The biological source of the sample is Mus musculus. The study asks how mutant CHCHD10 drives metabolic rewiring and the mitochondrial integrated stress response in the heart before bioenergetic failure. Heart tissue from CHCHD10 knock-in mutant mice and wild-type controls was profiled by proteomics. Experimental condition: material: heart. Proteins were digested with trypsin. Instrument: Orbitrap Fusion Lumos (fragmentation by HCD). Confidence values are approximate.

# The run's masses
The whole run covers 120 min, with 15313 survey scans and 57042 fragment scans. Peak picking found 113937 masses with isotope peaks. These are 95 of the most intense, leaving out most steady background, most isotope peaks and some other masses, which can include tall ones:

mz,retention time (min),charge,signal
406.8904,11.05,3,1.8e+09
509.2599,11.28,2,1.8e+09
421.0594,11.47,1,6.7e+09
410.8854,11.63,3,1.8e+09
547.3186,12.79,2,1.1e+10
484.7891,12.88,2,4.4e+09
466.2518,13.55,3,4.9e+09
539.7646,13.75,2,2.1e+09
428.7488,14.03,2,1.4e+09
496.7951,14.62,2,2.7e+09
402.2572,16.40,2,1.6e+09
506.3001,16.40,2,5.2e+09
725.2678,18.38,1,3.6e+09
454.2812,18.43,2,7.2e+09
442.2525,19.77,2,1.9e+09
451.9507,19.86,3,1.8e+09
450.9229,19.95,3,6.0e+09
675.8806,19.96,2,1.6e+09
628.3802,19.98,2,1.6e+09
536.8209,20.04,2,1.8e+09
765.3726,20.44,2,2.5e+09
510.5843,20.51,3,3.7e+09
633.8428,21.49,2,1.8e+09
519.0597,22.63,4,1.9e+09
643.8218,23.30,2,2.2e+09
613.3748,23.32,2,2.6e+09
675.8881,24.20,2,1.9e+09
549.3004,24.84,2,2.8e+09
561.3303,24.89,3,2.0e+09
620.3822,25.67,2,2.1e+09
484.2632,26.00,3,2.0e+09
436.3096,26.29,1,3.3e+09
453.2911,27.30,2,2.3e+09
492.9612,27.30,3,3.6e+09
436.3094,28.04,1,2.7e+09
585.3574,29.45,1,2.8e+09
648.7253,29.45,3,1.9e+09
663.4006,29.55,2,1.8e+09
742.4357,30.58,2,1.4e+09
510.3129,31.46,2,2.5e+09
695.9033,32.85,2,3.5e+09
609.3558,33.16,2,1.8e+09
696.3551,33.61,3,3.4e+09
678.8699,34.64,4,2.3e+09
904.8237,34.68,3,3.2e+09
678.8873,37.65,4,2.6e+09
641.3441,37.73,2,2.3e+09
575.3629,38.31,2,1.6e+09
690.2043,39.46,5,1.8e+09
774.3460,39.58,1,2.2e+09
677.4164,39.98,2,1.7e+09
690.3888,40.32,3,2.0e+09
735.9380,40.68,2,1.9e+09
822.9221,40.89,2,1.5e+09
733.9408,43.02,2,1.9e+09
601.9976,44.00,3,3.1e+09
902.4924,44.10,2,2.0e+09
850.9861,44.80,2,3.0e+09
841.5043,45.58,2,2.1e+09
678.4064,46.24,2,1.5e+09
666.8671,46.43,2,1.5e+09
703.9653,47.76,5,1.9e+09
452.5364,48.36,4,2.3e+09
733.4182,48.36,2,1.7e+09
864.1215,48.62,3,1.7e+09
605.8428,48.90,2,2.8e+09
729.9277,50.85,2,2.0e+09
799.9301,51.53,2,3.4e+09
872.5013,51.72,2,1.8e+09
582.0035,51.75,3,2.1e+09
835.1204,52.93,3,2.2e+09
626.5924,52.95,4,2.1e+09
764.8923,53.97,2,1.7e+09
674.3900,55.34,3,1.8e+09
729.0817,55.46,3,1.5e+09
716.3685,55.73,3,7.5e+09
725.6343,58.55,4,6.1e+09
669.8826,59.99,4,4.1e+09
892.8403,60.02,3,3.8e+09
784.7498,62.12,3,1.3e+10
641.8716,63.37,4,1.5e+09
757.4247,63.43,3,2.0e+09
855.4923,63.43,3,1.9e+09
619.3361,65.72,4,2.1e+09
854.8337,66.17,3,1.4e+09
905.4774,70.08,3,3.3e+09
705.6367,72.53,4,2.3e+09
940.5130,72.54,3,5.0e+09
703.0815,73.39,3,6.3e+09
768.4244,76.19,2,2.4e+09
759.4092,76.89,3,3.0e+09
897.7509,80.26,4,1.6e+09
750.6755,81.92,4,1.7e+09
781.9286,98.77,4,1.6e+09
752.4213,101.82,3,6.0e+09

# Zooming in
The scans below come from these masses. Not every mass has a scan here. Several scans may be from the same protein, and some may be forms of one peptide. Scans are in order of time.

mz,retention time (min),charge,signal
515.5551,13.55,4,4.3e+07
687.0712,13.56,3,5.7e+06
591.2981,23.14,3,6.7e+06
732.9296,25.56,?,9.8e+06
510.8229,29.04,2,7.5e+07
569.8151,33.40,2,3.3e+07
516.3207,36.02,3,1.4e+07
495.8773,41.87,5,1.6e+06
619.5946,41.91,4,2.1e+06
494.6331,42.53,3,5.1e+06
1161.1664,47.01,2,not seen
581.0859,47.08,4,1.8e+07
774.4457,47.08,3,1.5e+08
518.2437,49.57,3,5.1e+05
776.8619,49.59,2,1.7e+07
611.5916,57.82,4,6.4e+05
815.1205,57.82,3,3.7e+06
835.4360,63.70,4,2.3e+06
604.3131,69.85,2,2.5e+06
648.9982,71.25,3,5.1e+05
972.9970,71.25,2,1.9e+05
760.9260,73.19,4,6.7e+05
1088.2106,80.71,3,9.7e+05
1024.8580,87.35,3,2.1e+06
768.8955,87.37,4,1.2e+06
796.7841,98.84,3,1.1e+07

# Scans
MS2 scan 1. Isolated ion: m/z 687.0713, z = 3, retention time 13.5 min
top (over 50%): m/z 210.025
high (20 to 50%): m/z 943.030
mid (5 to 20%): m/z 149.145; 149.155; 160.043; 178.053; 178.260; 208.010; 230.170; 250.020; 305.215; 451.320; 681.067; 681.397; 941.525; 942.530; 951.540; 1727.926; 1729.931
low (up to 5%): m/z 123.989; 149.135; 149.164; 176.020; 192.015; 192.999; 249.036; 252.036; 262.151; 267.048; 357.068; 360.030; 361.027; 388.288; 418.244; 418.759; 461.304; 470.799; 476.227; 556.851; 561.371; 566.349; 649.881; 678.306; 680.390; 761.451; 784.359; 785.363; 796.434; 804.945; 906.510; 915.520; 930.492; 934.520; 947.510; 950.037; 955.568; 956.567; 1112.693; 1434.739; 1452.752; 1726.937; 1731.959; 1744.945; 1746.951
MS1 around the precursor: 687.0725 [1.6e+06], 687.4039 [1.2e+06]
Assignment: QK[TMTpro]AEADK[TMTpro]NDK[TMTpro] (fairly confident, 90%)
Ion assignments: 451.32 -> y1 | 566.35 -> y2 | 680.39 -> y3 | 1112.69 -> y4 | 556.85 -> y4 2+ | 649.88 -> y6 2+ | 561.37 -> b2 | 761.45 -> b4 | 947.51 -> b6 | 804.95 -> b9 2+ | 930.49 -> b6-NH3 | 796.43 -> b9-NH3 2+ | 681.07 -> precursor-H2O 3+ | 681.40 -> precursor-NH3 3+ | 305.22 -> whole tag

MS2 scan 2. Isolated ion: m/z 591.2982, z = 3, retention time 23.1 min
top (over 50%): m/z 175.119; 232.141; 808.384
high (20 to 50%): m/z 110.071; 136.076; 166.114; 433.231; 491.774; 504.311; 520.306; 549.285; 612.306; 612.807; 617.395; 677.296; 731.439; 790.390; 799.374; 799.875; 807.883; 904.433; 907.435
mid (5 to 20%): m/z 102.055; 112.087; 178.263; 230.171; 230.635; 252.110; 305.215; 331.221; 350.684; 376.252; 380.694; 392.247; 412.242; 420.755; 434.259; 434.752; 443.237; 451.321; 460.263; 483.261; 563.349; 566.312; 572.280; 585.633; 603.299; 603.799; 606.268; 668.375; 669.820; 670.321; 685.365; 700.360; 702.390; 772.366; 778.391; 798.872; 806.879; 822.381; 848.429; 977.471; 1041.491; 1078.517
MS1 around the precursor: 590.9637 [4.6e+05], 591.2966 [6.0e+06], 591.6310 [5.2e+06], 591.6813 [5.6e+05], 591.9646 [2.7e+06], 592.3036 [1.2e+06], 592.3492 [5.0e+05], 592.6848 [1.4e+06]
Assignment: [TMTpro]-EDQTEYLEERR (confident, 99%)
Ion assignments: 175.12 -> y1 | 331.22 -> y2 | 166.11 -> y2 2+ | 460.26 -> y3 | 230.64 -> y3 2+ | 702.39 -> y5 | 433.23 -> y6 2+ | 612.31 -> y9 2+ | 669.82 -> y10 2+ | 434.26 -> b1 | 549.29 -> b2 | 778.39 -> b4 | 907.44 -> b5 | 443.24 -> y3-NH3 | 572.28 -> y4-NH3 | 685.37 -> y5-NH3 | 848.43 -> y6-NH3 | 977.47 -> y7-NH3 | 1078.52 -> y8-NH3 | 603.30 -> y9-H2O 2+ | 790.39 -> b10-H2O 2+ | 102.06 -> immonium E | 112.09 -> immonium R-NH3 | 136.08 -> immonium Y | 305.22 -> whole tag | 612.81 -> y9 2+ isotope | 670.32 -> y10 2+ isotope

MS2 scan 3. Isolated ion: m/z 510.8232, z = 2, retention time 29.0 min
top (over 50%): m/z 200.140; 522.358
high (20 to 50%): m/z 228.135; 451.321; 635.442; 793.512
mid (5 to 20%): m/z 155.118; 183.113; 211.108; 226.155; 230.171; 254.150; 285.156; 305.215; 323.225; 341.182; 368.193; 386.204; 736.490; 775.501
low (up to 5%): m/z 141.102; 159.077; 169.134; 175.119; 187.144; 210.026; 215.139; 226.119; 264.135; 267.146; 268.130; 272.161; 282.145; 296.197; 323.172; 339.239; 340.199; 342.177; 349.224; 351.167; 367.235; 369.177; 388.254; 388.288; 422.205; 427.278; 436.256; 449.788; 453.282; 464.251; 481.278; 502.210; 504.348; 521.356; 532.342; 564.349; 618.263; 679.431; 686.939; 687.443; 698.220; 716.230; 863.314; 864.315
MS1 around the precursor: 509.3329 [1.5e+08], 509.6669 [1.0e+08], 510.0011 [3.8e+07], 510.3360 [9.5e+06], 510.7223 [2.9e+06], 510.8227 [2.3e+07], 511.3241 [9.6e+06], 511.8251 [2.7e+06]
Assignment: NLGTIAK[TMTpro] (confident, 98%)
Ion assignments: 451.32 -> y1 | 522.36 -> y2 | 635.44 -> y3 | 736.49 -> y4 | 793.51 -> y5 | 228.14 -> b2 | 285.16 -> b3 | 386.20 -> b4 | 504.35 -> y2-H2O | 775.50 -> y5-H2O | 388.25 -> y5-H2O 2+ | 211.11 -> b2-NH3 | 267.15 -> b3-H2O | 268.13 -> b3-NH3 | 368.19 -> b4-H2O | 369.18 -> b4-NH3 | 481.28 -> b5-H2O | 200.14 -> a2 | 159.08 -> int GT | 187.14 -> int TI-CO | 215.14 -> int TI | 254.15 -> int LGT-H2O | 272.16 -> int LGT | 305.22 -> whole tag

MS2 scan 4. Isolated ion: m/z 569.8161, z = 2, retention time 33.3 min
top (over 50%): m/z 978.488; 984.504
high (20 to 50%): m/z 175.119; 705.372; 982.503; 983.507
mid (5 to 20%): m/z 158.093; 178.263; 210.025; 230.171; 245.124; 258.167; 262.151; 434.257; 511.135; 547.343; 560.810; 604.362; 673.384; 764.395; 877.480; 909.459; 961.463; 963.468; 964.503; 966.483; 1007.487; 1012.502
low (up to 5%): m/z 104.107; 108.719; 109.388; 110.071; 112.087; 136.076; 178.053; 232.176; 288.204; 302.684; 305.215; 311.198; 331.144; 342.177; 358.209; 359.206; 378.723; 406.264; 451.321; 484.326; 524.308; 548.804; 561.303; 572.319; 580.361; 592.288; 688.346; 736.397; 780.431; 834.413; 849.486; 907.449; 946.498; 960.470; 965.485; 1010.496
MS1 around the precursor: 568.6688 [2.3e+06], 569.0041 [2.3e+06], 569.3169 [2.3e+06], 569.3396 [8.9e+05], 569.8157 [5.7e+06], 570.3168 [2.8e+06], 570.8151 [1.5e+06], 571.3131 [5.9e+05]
Assignment: [TMTpro]-ELGC[Carbamidomethyl]LSR (confident, 99%)
Ion assignments: 175.12 -> y1 | 262.15 -> y2 | 592.29 -> y5 | 705.37 -> y6 | 434.26 -> b1 | 547.34 -> b2 | 604.36 -> b3 | 764.40 -> b4 | 877.48 -> b5 | 964.50 -> b6 | 158.09 -> y1-NH3 | 245.12 -> y2-NH3 | 358.21 -> y3-NH3 | 688.35 -> y6-NH3 | 946.50 -> b6-H2O | 406.26 -> a1 | 736.40 -> a4 | 849.49 -> a5 | 560.81 -> precursor-H2O 2+ | 561.30 -> precursor-NH3 2+ | 331.14 -> int LGC[Carbamidomethyl] | 112.09 -> immonium R-NH3 | 305.22 -> whole tag

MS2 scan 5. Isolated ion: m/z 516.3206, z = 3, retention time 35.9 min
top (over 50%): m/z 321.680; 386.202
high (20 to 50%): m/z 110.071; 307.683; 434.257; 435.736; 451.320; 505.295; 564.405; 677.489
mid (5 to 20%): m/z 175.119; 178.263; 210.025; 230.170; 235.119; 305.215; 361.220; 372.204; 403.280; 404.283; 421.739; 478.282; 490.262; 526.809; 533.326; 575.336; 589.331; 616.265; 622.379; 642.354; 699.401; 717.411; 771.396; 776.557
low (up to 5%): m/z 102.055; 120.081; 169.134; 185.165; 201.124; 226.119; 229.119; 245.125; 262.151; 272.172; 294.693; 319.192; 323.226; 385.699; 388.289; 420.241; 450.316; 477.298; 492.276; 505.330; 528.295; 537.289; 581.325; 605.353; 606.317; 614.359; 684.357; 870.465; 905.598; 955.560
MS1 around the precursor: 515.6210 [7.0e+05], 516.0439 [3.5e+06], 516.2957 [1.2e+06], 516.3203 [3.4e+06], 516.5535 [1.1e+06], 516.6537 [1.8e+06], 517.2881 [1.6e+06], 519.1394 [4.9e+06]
Assignment: [TMTpro]-EAHEVILK[TMTpro] (confident, 99%)
Ion assignments: 451.32 -> y1 | 564.41 -> y2 | 677.49 -> y3 | 776.56 -> y4 | 905.60 -> y5 | 434.26 -> b1 | 505.30 -> b2 | 642.35 -> b3 | 321.68 -> b3 2+ | 771.40 -> b4 | 386.20 -> b4 2+ | 870.47 -> b5 | 435.74 -> b5 2+ | 492.28 -> b6 2+ | 477.30 -> a2 | 614.36 -> a3 | 201.12 -> int EV-CO | 229.12 -> int EV | 102.06 -> immonium E | 110.07 -> immonium H | 305.22 -> whole tag

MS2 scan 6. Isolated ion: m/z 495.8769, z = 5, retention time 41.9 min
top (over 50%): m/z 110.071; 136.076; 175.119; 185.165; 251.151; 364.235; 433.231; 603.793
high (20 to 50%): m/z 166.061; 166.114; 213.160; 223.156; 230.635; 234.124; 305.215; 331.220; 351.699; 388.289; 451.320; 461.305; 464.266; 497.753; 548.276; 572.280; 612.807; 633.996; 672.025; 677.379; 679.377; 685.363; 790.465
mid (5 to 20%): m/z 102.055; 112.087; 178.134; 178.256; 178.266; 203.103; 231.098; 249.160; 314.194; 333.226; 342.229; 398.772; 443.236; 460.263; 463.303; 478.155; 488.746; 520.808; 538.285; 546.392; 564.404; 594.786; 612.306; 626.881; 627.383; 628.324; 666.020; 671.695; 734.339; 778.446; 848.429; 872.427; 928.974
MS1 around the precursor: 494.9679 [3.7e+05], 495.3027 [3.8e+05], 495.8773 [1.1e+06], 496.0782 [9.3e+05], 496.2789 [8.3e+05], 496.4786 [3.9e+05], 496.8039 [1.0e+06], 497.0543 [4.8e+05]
Relative to scan 2, this peptide measures about 703.48 Da heavier. Recurring here: scan 2's y1, y2, y2 2+, y3, y3 2+, y6 2+ and y9 2+.
Assignment: VILHLK[TMTpro]EDQTEYLEERR (confident, 99%)
Ion assignments: 175.12 -> y1 | 331.22 -> y2 | 166.11 -> y2 2+ | 460.26 -> y3 | 230.64 -> y3 2+ | 351.70 -> y5 2+ | 433.23 -> y6 2+ | 497.75 -> y7 2+ | 548.28 -> y8 2+ | 612.31 -> y9 2+ | 734.34 -> y11 2+ | 634.00 -> y12 3+ | 671.70 -> y13 3+ | 213.16 -> b2 | 463.30 -> b4 | 626.88 -> b8 2+ | 314.19 -> y2-NH3 | 443.24 -> y3-NH3 | 572.28 -> y4-NH3 | 685.36 -> y5-NH3 | 848.43 -> y6-NH3 | 488.75 -> y7-H2O 2+ | 603.79 -> y9-NH3 2+ | 185.17 -> a2 | 203.10 -> int TE-CO | 223.16 -> int LH-CO | 231.10 -> int TE | 251.15 -> int LH | 364.24 -> int ILH | 546.39 -> int LK[TMTpro] | 677.38 -> int K[TMTpro]ED | 790.47 -> int LK[TMTpro]ED | 102.06 -> immonium E | 110.07 -> immonium H | 112.09 -> immonium R-NH3 | 136.08 -> immonium Y | 305.22 -> whole tag | 612.81 -> y9 2+ isotope | 627.38 -> b8 2+ isotope | 672.03 -> y13 3+ isotope

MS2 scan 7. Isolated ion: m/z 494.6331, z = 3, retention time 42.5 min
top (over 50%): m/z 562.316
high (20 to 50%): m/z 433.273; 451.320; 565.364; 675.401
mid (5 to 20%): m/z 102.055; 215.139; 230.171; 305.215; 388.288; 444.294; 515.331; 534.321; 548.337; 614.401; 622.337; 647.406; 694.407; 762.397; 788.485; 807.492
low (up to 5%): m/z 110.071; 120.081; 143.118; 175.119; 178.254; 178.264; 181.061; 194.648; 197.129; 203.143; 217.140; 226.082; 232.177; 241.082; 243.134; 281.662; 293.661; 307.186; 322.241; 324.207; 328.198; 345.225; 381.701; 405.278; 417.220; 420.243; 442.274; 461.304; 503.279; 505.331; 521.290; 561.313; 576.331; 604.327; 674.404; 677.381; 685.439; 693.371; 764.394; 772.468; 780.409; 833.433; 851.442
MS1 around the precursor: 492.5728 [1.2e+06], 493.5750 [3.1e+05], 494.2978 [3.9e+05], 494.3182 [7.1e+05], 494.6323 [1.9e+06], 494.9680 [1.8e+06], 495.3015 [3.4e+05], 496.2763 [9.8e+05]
Assignment: [TMTpro]-QEILENK[TMTpro] (confident, 99%)
Ion assignments: 451.32 -> y1 | 565.36 -> y2 | 694.41 -> y3 | 807.49 -> y4 | 433.27 -> b1 | 562.32 -> b2 | 675.40 -> b3 | 788.49 -> b4 | 548.34 -> y2-NH3 | 677.38 -> y3-NH3 | 405.28 -> a1 | 534.32 -> a2 | 647.41 -> a3 | 215.14 -> int EI-CO | 243.13 -> int EI | 102.06 -> immonium E | 305.22 -> whole tag

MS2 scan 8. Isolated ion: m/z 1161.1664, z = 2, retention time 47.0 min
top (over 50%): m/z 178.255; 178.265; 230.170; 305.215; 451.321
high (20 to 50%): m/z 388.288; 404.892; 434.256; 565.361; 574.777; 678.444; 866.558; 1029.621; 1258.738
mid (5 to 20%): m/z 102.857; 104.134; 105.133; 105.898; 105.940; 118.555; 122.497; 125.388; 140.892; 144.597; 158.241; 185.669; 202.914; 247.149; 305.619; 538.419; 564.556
Assignment: [TMTpro]-EK[TMTpro]YIDQEELNK[TMTpro] (confident, 99%)
Ion assignments: 451.32 -> y1 | 565.36 -> y2 | 678.44 -> y3 | 434.26 -> b1 | 866.56 -> b2 | 1029.62 -> b3 | 305.22 -> whole tag

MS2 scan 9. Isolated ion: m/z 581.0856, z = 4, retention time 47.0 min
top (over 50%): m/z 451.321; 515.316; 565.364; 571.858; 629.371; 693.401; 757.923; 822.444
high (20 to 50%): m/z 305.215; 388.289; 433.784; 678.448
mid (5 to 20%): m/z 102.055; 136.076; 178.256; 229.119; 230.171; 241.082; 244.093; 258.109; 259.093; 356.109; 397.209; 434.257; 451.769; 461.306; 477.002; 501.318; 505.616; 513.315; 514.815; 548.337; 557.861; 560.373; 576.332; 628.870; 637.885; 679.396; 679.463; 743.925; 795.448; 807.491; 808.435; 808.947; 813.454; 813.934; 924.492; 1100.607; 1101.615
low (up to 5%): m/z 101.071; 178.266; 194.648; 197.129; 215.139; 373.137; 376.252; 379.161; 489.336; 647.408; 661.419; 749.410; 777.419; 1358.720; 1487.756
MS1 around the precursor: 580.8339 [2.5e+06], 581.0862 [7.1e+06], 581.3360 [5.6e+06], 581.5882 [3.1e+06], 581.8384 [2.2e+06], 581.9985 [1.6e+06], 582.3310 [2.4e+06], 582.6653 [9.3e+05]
The same neutral mass as scan 8, at another charge and at about the same time. Recurring here: that scan's b1, y1, y2 and y3.
Assignment: [TMTpro]-EK[TMTpro]YIDQEELNK[TMTpro] (confident, 99%)
Ion assignments: 451.32 -> y1 | 565.36 -> y2 | 678.45 -> y3 | 807.49 -> y4 | 434.26 -> b1 | 433.78 -> b2 2+ | 515.32 -> b3 2+ | 571.86 -> b4 2+ | 629.37 -> b5 2+ | 693.40 -> b6 2+ | 757.92 -> b7 2+ | 822.44 -> b8 2+ | 548.34 -> y2-NH3 | 661.42 -> y3-NH3 | 749.41 -> b7-NH3 2+ | 813.93 -> b8-NH3 2+ | 229.12 -> int ID | 241.08 -> int EE-H2O | 244.09 -> int DQ | 258.11 -> int QE | 259.09 -> int EE | 373.14 -> int DQE | 101.07 -> immonium Q | 102.06 -> immonium E | 136.08 -> immonium Y | 305.22 -> whole tag

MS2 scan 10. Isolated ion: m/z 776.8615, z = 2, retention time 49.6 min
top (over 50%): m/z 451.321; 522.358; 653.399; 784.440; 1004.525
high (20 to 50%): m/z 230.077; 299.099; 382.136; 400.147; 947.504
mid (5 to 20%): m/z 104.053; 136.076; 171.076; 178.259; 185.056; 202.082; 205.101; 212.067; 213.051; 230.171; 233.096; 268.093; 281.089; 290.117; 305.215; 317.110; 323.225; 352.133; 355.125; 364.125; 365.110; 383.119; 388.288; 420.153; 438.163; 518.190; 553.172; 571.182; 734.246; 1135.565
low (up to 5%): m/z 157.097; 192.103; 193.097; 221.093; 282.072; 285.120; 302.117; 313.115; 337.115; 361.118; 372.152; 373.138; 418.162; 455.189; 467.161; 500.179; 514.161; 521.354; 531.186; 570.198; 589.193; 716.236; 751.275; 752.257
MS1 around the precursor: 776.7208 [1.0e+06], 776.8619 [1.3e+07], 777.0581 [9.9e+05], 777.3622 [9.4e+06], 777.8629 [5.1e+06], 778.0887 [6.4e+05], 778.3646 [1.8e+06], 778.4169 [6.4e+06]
Assignment: DNSTMGYMMAK[TMTpro] (confident, 99%)
Ion assignments: 451.32 -> y1 | 522.36 -> y2 | 653.40 -> y3 | 784.44 -> y4 | 947.50 -> y5 | 1004.53 -> y6 | 1135.57 -> y7 | 230.08 -> b2 | 317.11 -> b3 | 418.16 -> b4 | 212.07 -> b2-H2O | 213.05 -> b2-NH3 | 299.10 -> b3-H2O | 400.15 -> b4-H2O | 531.19 -> b5-H2O | 589.19 -> b6-NH3 | 751.28 -> b7-H2O | 752.26 -> b7-NH3 | 202.08 -> a2 | 193.10 -> int GY-CO | 205.10 -> int TM-CO | 221.09 -> int GY | 233.10 -> int TM | 290.12 -> int TMG | 352.13 -> int MGY | 104.05 -> immonium M | 136.08 -> immonium Y | 305.22 -> whole tag

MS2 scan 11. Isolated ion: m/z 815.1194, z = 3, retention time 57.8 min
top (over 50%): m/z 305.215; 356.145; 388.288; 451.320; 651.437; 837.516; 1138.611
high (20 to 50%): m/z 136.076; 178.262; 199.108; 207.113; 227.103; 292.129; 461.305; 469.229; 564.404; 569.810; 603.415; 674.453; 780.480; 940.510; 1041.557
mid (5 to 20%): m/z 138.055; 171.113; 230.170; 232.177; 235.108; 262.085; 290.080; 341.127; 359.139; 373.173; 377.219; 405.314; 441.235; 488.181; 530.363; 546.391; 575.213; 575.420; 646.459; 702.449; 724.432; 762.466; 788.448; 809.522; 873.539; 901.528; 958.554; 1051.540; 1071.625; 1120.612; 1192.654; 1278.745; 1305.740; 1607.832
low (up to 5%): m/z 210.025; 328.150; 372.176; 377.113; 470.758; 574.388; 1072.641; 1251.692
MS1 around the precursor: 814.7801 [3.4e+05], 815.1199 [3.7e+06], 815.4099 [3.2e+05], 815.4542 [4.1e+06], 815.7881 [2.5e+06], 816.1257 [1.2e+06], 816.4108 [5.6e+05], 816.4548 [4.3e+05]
Assignment: [TMTpro]-EQVYNISINGSPLADSK[TMTpro] (fairly confident, 90%)
Ion assignments: 451.32 -> y1 | 837.52 -> y5 | 1192.65 -> y9 | 1305.74 -> y10 | 1138.61 -> b7 | 1251.69 -> b8 | 1120.61 -> b7-H2O | 136.08 -> immonium Y | 305.22 -> whole tag

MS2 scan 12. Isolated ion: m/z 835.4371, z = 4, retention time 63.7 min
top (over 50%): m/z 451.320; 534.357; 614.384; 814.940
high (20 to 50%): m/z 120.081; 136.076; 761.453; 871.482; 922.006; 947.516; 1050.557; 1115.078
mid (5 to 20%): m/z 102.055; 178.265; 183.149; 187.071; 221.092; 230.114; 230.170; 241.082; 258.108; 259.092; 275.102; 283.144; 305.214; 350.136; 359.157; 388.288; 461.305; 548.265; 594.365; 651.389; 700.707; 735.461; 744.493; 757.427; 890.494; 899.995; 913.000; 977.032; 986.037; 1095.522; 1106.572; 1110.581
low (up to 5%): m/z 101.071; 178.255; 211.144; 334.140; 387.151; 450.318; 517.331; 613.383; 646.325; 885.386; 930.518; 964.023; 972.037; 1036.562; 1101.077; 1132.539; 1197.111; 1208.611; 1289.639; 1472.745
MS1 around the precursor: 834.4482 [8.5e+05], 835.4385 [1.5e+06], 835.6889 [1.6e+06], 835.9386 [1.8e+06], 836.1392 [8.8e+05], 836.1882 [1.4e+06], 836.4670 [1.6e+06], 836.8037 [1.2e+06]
Assignment: TK[TMTpro]PIWTRNPDDITQEEYGEFYK[TMTpro] (confident, 99%)
Ion assignments: 451.32 -> y1 | 614.38 -> y2 | 761.45 -> y3 | 890.49 -> y4 | 947.52 -> y5 | 1110.58 -> y6 | 534.36 -> b2 | 744.49 -> b4 | 594.37 -> b7 2+ | 651.39 -> b8 2+ | 757.43 -> b10 2+ | 814.94 -> b11 2+ | 871.48 -> b12 2+ | 922.01 -> b13 2+ | 986.04 -> b14 2+ | 1050.56 -> b15 2+ | 700.71 -> b15 3+ | 1115.08 -> b16 2+ | 1289.64 -> b19 2+ | 517.33 -> b2-NH3 | 913.00 -> b13-H2O 2+ | 977.03 -> b14-H2O 2+ | 1106.57 -> b16-NH3 2+ | 183.15 -> int PI-CO | 187.07 -> int GE | 211.14 -> int PI | 221.09 -> int YG | 230.11 -> int TQ | 241.08 -> int EE-H2O | 258.11 -> int QE | 259.09 -> int EE | 334.14 -> int GEF | 350.14 -> int EYG | 359.16 -> int TQE | 387.15 -> int QEE | 101.07 -> immonium Q | 102.06 -> immonium E | 120.08 -> immonium F | 136.08 -> immonium Y | 305.21 -> whole tag

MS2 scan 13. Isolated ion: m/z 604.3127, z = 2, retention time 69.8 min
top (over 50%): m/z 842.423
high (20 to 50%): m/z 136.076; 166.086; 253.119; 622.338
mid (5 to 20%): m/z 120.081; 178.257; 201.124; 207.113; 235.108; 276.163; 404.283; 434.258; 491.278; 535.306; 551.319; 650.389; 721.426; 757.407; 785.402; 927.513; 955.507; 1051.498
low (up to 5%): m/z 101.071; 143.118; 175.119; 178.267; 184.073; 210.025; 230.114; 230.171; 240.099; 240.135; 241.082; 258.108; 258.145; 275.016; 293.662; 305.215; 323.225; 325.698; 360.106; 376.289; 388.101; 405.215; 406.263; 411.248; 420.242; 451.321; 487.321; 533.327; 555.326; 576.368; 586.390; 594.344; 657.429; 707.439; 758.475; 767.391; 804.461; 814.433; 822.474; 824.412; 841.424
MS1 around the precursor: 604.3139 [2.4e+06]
Assignment: [TMTpro]-ETSYGLSF (confident, 99%)
Ion assignments: 166.09 -> y1 | 253.12 -> y2 | 434.26 -> b1 | 535.31 -> b2 | 622.34 -> b3 | 785.40 -> b4 | 842.42 -> b5 | 955.51 -> b6 | 235.11 -> y2-H2O | 405.22 -> y4-H2O | 767.39 -> b4-H2O | 824.41 -> b5-H2O | 406.26 -> a1 | 594.34 -> a3 | 757.41 -> a4 | 814.43 -> a5 | 927.51 -> a6 | 201.12 -> int LS | 240.14 -> int GLS-H2O | 258.15 -> int GLS | 120.08 -> immonium F | 136.08 -> immonium Y | 305.22 -> whole tag

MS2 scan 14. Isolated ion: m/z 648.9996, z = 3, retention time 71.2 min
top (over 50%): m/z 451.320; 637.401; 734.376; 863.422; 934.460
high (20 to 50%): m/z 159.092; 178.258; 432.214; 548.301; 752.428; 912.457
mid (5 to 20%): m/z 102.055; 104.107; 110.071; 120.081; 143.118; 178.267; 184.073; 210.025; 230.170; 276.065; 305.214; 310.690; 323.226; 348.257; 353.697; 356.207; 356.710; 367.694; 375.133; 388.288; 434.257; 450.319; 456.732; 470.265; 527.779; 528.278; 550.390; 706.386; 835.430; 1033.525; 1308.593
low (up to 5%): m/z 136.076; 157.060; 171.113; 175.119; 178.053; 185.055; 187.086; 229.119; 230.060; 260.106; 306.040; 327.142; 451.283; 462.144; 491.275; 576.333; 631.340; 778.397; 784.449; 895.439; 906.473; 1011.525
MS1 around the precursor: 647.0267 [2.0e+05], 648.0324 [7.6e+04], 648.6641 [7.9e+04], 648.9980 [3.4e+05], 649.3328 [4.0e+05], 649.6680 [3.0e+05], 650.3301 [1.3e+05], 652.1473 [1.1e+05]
Assignment: [TMTpro]-EGGWEAVC[Carbamidomethyl]DWK[TMTpro] (confident, 99%)
Ion assignments: 451.32 -> y1 | 637.40 -> y2 | 752.43 -> y3 | 912.46 -> y4 | 456.73 -> y4 2+ | 1011.53 -> y5 | 434.26 -> b1 | 491.28 -> b2 | 548.30 -> b3 | 734.38 -> b4 | 863.42 -> b5 | 934.46 -> b6 | 1033.53 -> b7 | 1308.59 -> b9 | 310.69 -> y2-NH3 2+ | 895.44 -> y4-NH3 | 706.39 -> a4 | 835.43 -> a5 | 143.12 -> int AV-CO | 171.11 -> int AV | 260.11 -> int VC[Carbamidomethyl] | 276.07 -> int C[Carbamidomethyl]D | 375.13 -> int VC[Carbamidomethyl]D | 462.14 -> int C[Carbamidomethyl]DW | 102.06 -> immonium E | 159.09 -> immonium W | 305.21 -> whole tag

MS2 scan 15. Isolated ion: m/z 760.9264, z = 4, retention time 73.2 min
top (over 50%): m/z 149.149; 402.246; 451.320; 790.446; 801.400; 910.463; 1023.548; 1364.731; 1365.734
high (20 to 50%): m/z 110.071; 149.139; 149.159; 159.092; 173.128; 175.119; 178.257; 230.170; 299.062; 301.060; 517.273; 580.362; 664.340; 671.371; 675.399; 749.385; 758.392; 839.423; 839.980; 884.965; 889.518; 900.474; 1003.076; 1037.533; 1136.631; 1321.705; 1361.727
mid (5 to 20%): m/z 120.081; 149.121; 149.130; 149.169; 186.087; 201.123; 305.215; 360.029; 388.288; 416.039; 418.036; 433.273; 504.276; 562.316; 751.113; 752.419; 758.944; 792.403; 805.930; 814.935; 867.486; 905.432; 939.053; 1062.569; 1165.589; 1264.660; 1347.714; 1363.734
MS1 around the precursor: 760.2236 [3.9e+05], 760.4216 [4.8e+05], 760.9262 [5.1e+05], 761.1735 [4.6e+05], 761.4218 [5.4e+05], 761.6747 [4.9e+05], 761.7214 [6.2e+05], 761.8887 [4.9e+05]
Against scan 7, the neutral mass is about 1558.80 Da heavier. The peaks in common include that scan's b1, b2 and b3.
Assignment: [TMTpro]-QEILENK[TMTpro]DVVVQHVHFDGLGR (confident, 99%)
Ion assignments: 175.12 -> y1 | 402.25 -> y4 | 517.27 -> y5 | 664.34 -> y6 | 801.40 -> y7 | 900.47 -> y8 | 1037.53 -> y9 | 1165.59 -> y10 | 1264.66 -> y11 | 1363.73 -> y12 | 433.27 -> b1 | 562.32 -> b2 | 675.40 -> b3 | 110.07 -> immonium H | 120.08 -> immonium F | 305.22 -> whole tag

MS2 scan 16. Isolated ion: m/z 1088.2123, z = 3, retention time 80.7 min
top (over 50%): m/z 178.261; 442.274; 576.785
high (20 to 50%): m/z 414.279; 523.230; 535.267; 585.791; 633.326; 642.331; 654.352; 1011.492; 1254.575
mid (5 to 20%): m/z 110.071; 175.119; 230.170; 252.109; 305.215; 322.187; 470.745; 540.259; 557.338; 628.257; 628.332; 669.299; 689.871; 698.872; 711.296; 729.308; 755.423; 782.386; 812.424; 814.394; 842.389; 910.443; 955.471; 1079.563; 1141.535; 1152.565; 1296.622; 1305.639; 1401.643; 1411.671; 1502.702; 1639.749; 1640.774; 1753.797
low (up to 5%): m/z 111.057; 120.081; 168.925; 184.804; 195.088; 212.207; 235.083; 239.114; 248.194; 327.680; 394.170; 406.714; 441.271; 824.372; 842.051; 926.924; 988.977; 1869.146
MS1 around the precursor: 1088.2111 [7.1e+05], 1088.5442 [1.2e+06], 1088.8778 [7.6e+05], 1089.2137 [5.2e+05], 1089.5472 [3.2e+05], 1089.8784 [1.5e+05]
Assignment: not identified

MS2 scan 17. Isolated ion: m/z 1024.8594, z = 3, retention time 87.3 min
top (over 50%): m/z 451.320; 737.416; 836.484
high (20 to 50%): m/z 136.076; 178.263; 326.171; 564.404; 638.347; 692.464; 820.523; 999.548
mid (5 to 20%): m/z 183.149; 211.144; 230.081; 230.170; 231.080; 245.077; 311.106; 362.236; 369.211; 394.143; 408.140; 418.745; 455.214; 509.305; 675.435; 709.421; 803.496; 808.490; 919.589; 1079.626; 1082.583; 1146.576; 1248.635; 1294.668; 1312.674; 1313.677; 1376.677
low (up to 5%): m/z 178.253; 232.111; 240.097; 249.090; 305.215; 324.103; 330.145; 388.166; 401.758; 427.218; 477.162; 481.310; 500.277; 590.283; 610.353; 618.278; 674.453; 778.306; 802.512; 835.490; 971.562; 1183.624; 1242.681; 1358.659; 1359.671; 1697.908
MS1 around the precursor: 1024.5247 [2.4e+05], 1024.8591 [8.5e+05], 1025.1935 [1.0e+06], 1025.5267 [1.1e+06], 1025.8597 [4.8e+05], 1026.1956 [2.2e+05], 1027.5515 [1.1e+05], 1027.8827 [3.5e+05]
Assignment: [TMTpro]-GFEVVYM[Oxidation]TEPIDEYC[Carbamidomethyl]VQQLK[TMTpro] (confident, 99%)
Ion assignments: 451.32 -> y1 | 564.40 -> y2 | 692.46 -> y3 | 820.52 -> y4 | 919.59 -> y5 | 1079.63 -> y6 | 1242.68 -> y7 | 362.24 -> b1 | 509.31 -> b2 | 638.35 -> b3 | 737.42 -> b4 | 836.48 -> b5 | 999.55 -> b6 | 1146.58 -> b7 | 1376.68 -> b9 | 674.45 -> y3-H2O | 675.44 -> y3-NH3 | 802.51 -> y4-H2O | 803.50 -> y4-NH3 | 1082.58 -> b7-CH4SO | 1312.67 -> b9-CH4SO | 1358.66 -> b9-H2O | 481.31 -> a2 | 610.35 -> a3 | 709.42 -> a4 | 808.49 -> a5 | 183.15 -> int PI-CO | 211.14 -> int PI | 231.08 -> int M[Oxidation]T-H2O | 245.08 -> int DE | 249.09 -> int M[Oxidation]T | 311.11 -> int YM[Oxidation] | 324.10 -> int YC[Carbamidomethyl] | 326.17 -> int PID | 388.17 -> int C[Carbamidomethyl]VQ | 408.14 -> int DEY | 455.21 -> int EPID | 618.28 -> int PIDEY | 778.31 -> int PIDEYC[Carbamidomethyl] | 136.08 -> immonium Y | 305.22 -> whole tag | 1313.68 -> b9-CH4SO isotope | 1359.67 -> b9-H2O isotope

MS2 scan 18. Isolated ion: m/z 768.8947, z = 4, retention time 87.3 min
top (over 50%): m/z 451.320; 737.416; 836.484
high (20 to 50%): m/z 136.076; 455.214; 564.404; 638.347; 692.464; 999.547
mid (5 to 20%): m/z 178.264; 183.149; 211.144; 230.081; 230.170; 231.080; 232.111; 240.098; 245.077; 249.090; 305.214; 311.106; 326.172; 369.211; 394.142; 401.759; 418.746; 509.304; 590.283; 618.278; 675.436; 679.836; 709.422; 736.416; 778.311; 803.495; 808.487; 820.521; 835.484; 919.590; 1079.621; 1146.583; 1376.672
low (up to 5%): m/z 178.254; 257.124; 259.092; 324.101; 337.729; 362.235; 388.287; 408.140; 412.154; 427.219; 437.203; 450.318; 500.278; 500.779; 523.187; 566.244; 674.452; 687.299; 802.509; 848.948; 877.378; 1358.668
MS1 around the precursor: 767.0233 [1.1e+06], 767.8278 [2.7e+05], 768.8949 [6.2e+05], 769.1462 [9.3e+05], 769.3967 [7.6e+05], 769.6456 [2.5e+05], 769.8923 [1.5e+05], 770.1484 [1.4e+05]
Same neutral mass as scan 17, at another charge and at about the same time. Shared peaks include that scan's b7, b9, y1, y2, y3, y4, y5 and y6.
Assignment: [TMTpro]-GFEVVYM[Oxidation]TEPIDEYC[Carbamidomethyl]VQQLK[TMTpro] (confident, 99%)
Ion assignments: 451.32 -> y1 | 564.40 -> y2 | 692.46 -> y3 | 820.52 -> y4 | 919.59 -> y5 | 1079.62 -> y6 | 848.95 -> y11 2+ | 362.24 -> b1 | 509.30 -> b2 | 638.35 -> b3 | 737.42 -> b4 | 836.48 -> b5 | 999.55 -> b6 | 1146.58 -> b7 | 1376.67 -> b9 | 674.45 -> y3-H2O | 675.44 -> y3-NH3 | 802.51 -> y4-H2O | 803.50 -> y4-NH3 | 1358.67 -> b9-H2O | 709.42 -> a4 | 808.49 -> a5 | 183.15 -> int PI-CO | 211.14 -> int PI | 231.08 -> int M[Oxidation]T-H2O | 245.08 -> int DE | 249.09 -> int M[Oxidation]T | 257.12 -> int QQ | 311.11 -> int YM[Oxidation] | 324.10 -> int YC[Carbamidomethyl] | 326.17 -> int PID | 394.14 -> int YM[Oxidation]T-H2O | 408.14 -> int DEY | 412.15 -> int YM[Oxidation]T | 455.21 -> int EPID | 618.28 -> int PIDEY | 778.31 -> int PIDEYC[Carbamidomethyl] | 136.08 -> immonium Y | 305.21 -> whole tag

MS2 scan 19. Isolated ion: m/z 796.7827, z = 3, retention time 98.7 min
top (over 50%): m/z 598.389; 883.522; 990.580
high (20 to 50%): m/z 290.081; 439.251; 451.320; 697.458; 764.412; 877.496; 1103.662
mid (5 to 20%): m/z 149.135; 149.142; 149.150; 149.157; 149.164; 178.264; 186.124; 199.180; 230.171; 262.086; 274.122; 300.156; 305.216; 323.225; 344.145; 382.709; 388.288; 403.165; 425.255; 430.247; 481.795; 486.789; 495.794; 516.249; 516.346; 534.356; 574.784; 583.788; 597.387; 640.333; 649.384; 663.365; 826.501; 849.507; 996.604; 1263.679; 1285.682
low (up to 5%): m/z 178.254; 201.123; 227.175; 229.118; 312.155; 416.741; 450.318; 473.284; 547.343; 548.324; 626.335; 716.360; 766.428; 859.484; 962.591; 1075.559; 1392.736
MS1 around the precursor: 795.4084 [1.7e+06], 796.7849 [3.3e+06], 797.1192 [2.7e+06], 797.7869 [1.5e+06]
Assignment: TK[TMTpro]DDIIIC[Carbamidomethyl]EIGEVFK[TMTpro] (confident, 99%)
Ion assignments: 451.32 -> y1 | 598.39 -> y2 | 697.46 -> y3 | 826.50 -> y4 | 883.52 -> y5 | 996.60 -> y6 | 1285.68 -> y8 | 534.36 -> b2 | 649.38 -> b3 | 764.41 -> b4 | 382.71 -> b4 2+ | 877.50 -> b5 | 439.25 -> b5 2+ | 990.58 -> b6 | 495.79 -> b6 2+ | 1103.66 -> b7 | 1392.74 -> b9 | 516.35 -> b2-H2O | 859.48 -> b5-H2O | 430.25 -> b5-H2O 2+ | 486.79 -> b6-H2O 2+ | 849.51 -> a5 | 962.59 -> a6 | 199.18 -> int II-CO | 201.12 -> int DI-CO | 227.18 -> int II | 229.12 -> int DI | 262.09 -> int C[Carbamidomethyl]E-CO | 274.12 -> int IC[Carbamidomethyl] | 290.08 -> int C[Carbamidomethyl]E | 300.16 -> int EIG | 344.15 -> int DDI | 403.17 -> int IC[Carbamidomethyl]E | 516.25 -> int IIC[Carbamidomethyl]E | 663.37 -> int K[TMTpro]DD | 305.22 -> whole tag

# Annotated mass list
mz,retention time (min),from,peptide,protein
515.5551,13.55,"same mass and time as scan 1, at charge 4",QK[TMTpro]AEADK[TMTpro]NDK[TMTpro],Hsp90ab1 (or a close relative)
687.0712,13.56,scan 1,QK[TMTpro]AEADK[TMTpro]NDK[TMTpro],Hsp90ab1 (or a close relative)
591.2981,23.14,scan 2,[TMTpro]-EDQTEYLEERR,Hsp90ab1 (or a close relative)
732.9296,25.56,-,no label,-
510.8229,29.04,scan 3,NLGTIAK[TMTpro],Hsp90ab1 (or a close relative)
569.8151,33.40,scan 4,[TMTpro]-ELGC[Carbamidomethyl]LSR,Samm50
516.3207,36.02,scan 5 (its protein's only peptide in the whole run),[TMTpro]-EAHEVILK[TMTpro],Gstt1 (rests on one peptide)
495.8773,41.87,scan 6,VILHLK[TMTpro]EDQTEYLEERR,Hsp90ab1 (or a close relative)
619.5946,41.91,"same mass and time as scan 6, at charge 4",VILHLK[TMTpro]EDQTEYLEERR,Hsp90ab1 (or a close relative)
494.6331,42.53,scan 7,[TMTpro]-QEILENK[TMTpro],Samm50
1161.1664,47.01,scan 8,[TMTpro]-EK[TMTpro]YIDQEELNK[TMTpro],Hsp90ab1 (or a close relative)
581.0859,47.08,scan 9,[TMTpro]-EK[TMTpro]YIDQEELNK[TMTpro],Hsp90ab1 (or a close relative)
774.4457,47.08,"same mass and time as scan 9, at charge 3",[TMTpro]-EK[TMTpro]YIDQEELNK[TMTpro],Hsp90ab1 (or a close relative)
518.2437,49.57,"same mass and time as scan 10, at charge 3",DNSTMGYMMAK[TMTpro],Hsp90ab1
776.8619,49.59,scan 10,DNSTMGYMMAK[TMTpro],Hsp90ab1
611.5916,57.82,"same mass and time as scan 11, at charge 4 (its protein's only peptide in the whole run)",[TMTpro]-EQVYNISINGSPLADSK[TMTpro],Cdca8 (rests on one peptide)
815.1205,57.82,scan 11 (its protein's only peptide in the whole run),[TMTpro]-EQVYNISINGSPLADSK[TMTpro],Cdca8 (rests on one peptide)
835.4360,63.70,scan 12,TK[TMTpro]PIWTRNPDDITQEEYGEFYK[TMTpro],Hsp90ab1
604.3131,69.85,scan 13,[TMTpro]-ETSYGLSF,Samm50
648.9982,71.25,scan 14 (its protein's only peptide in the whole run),[TMTpro]-EGGWEAVC[Carbamidomethyl]DWK[TMTpro],Abcd1 (rests on one peptide)
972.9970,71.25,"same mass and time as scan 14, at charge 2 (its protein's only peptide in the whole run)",[TMTpro]-EGGWEAVC[Carbamidomethyl]DWK[TMTpro],Abcd1 (rests on one peptide)
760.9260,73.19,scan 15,[TMTpro]-QEILENK[TMTpro]DVVVQHVHFDGLGR,Samm50
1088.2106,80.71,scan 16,no label,-
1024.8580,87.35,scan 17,[TMTpro]-GFEVVYM[Oxidation]TEPIDEYC[Carbamidomethyl]VQQLK[TMTpro],Hsp90ab1
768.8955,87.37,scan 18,[TMTpro]-GFEVVYM[Oxidation]TEPIDEYC[Carbamidomethyl]VQQLK[TMTpro],Hsp90ab1
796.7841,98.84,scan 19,TK[TMTpro]DDIIIC[Carbamidomethyl]EIGEVFK[TMTpro],Samm50

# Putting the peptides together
- Scans 1, 2, 3, 6, 8, 9, 10, 12, 17 and 18: 8 peptides of Heat shock protein HSP 90-beta (Hsp90ab1, P11499). These scans cover residues 101-107, 181-197, 274-306, 507-526, 613-623 and 640-649 of its 724 residues. 5 of the peptides could also come from a close relative.
- Scans 4, 7, 13, 15 and 19: 5 peptides of Sorting and assembly machinery component 50 homolog (Samm50, Q8BGH2). These scans cover residues 37-72, 169-176 and 234-240 of its 469 residues.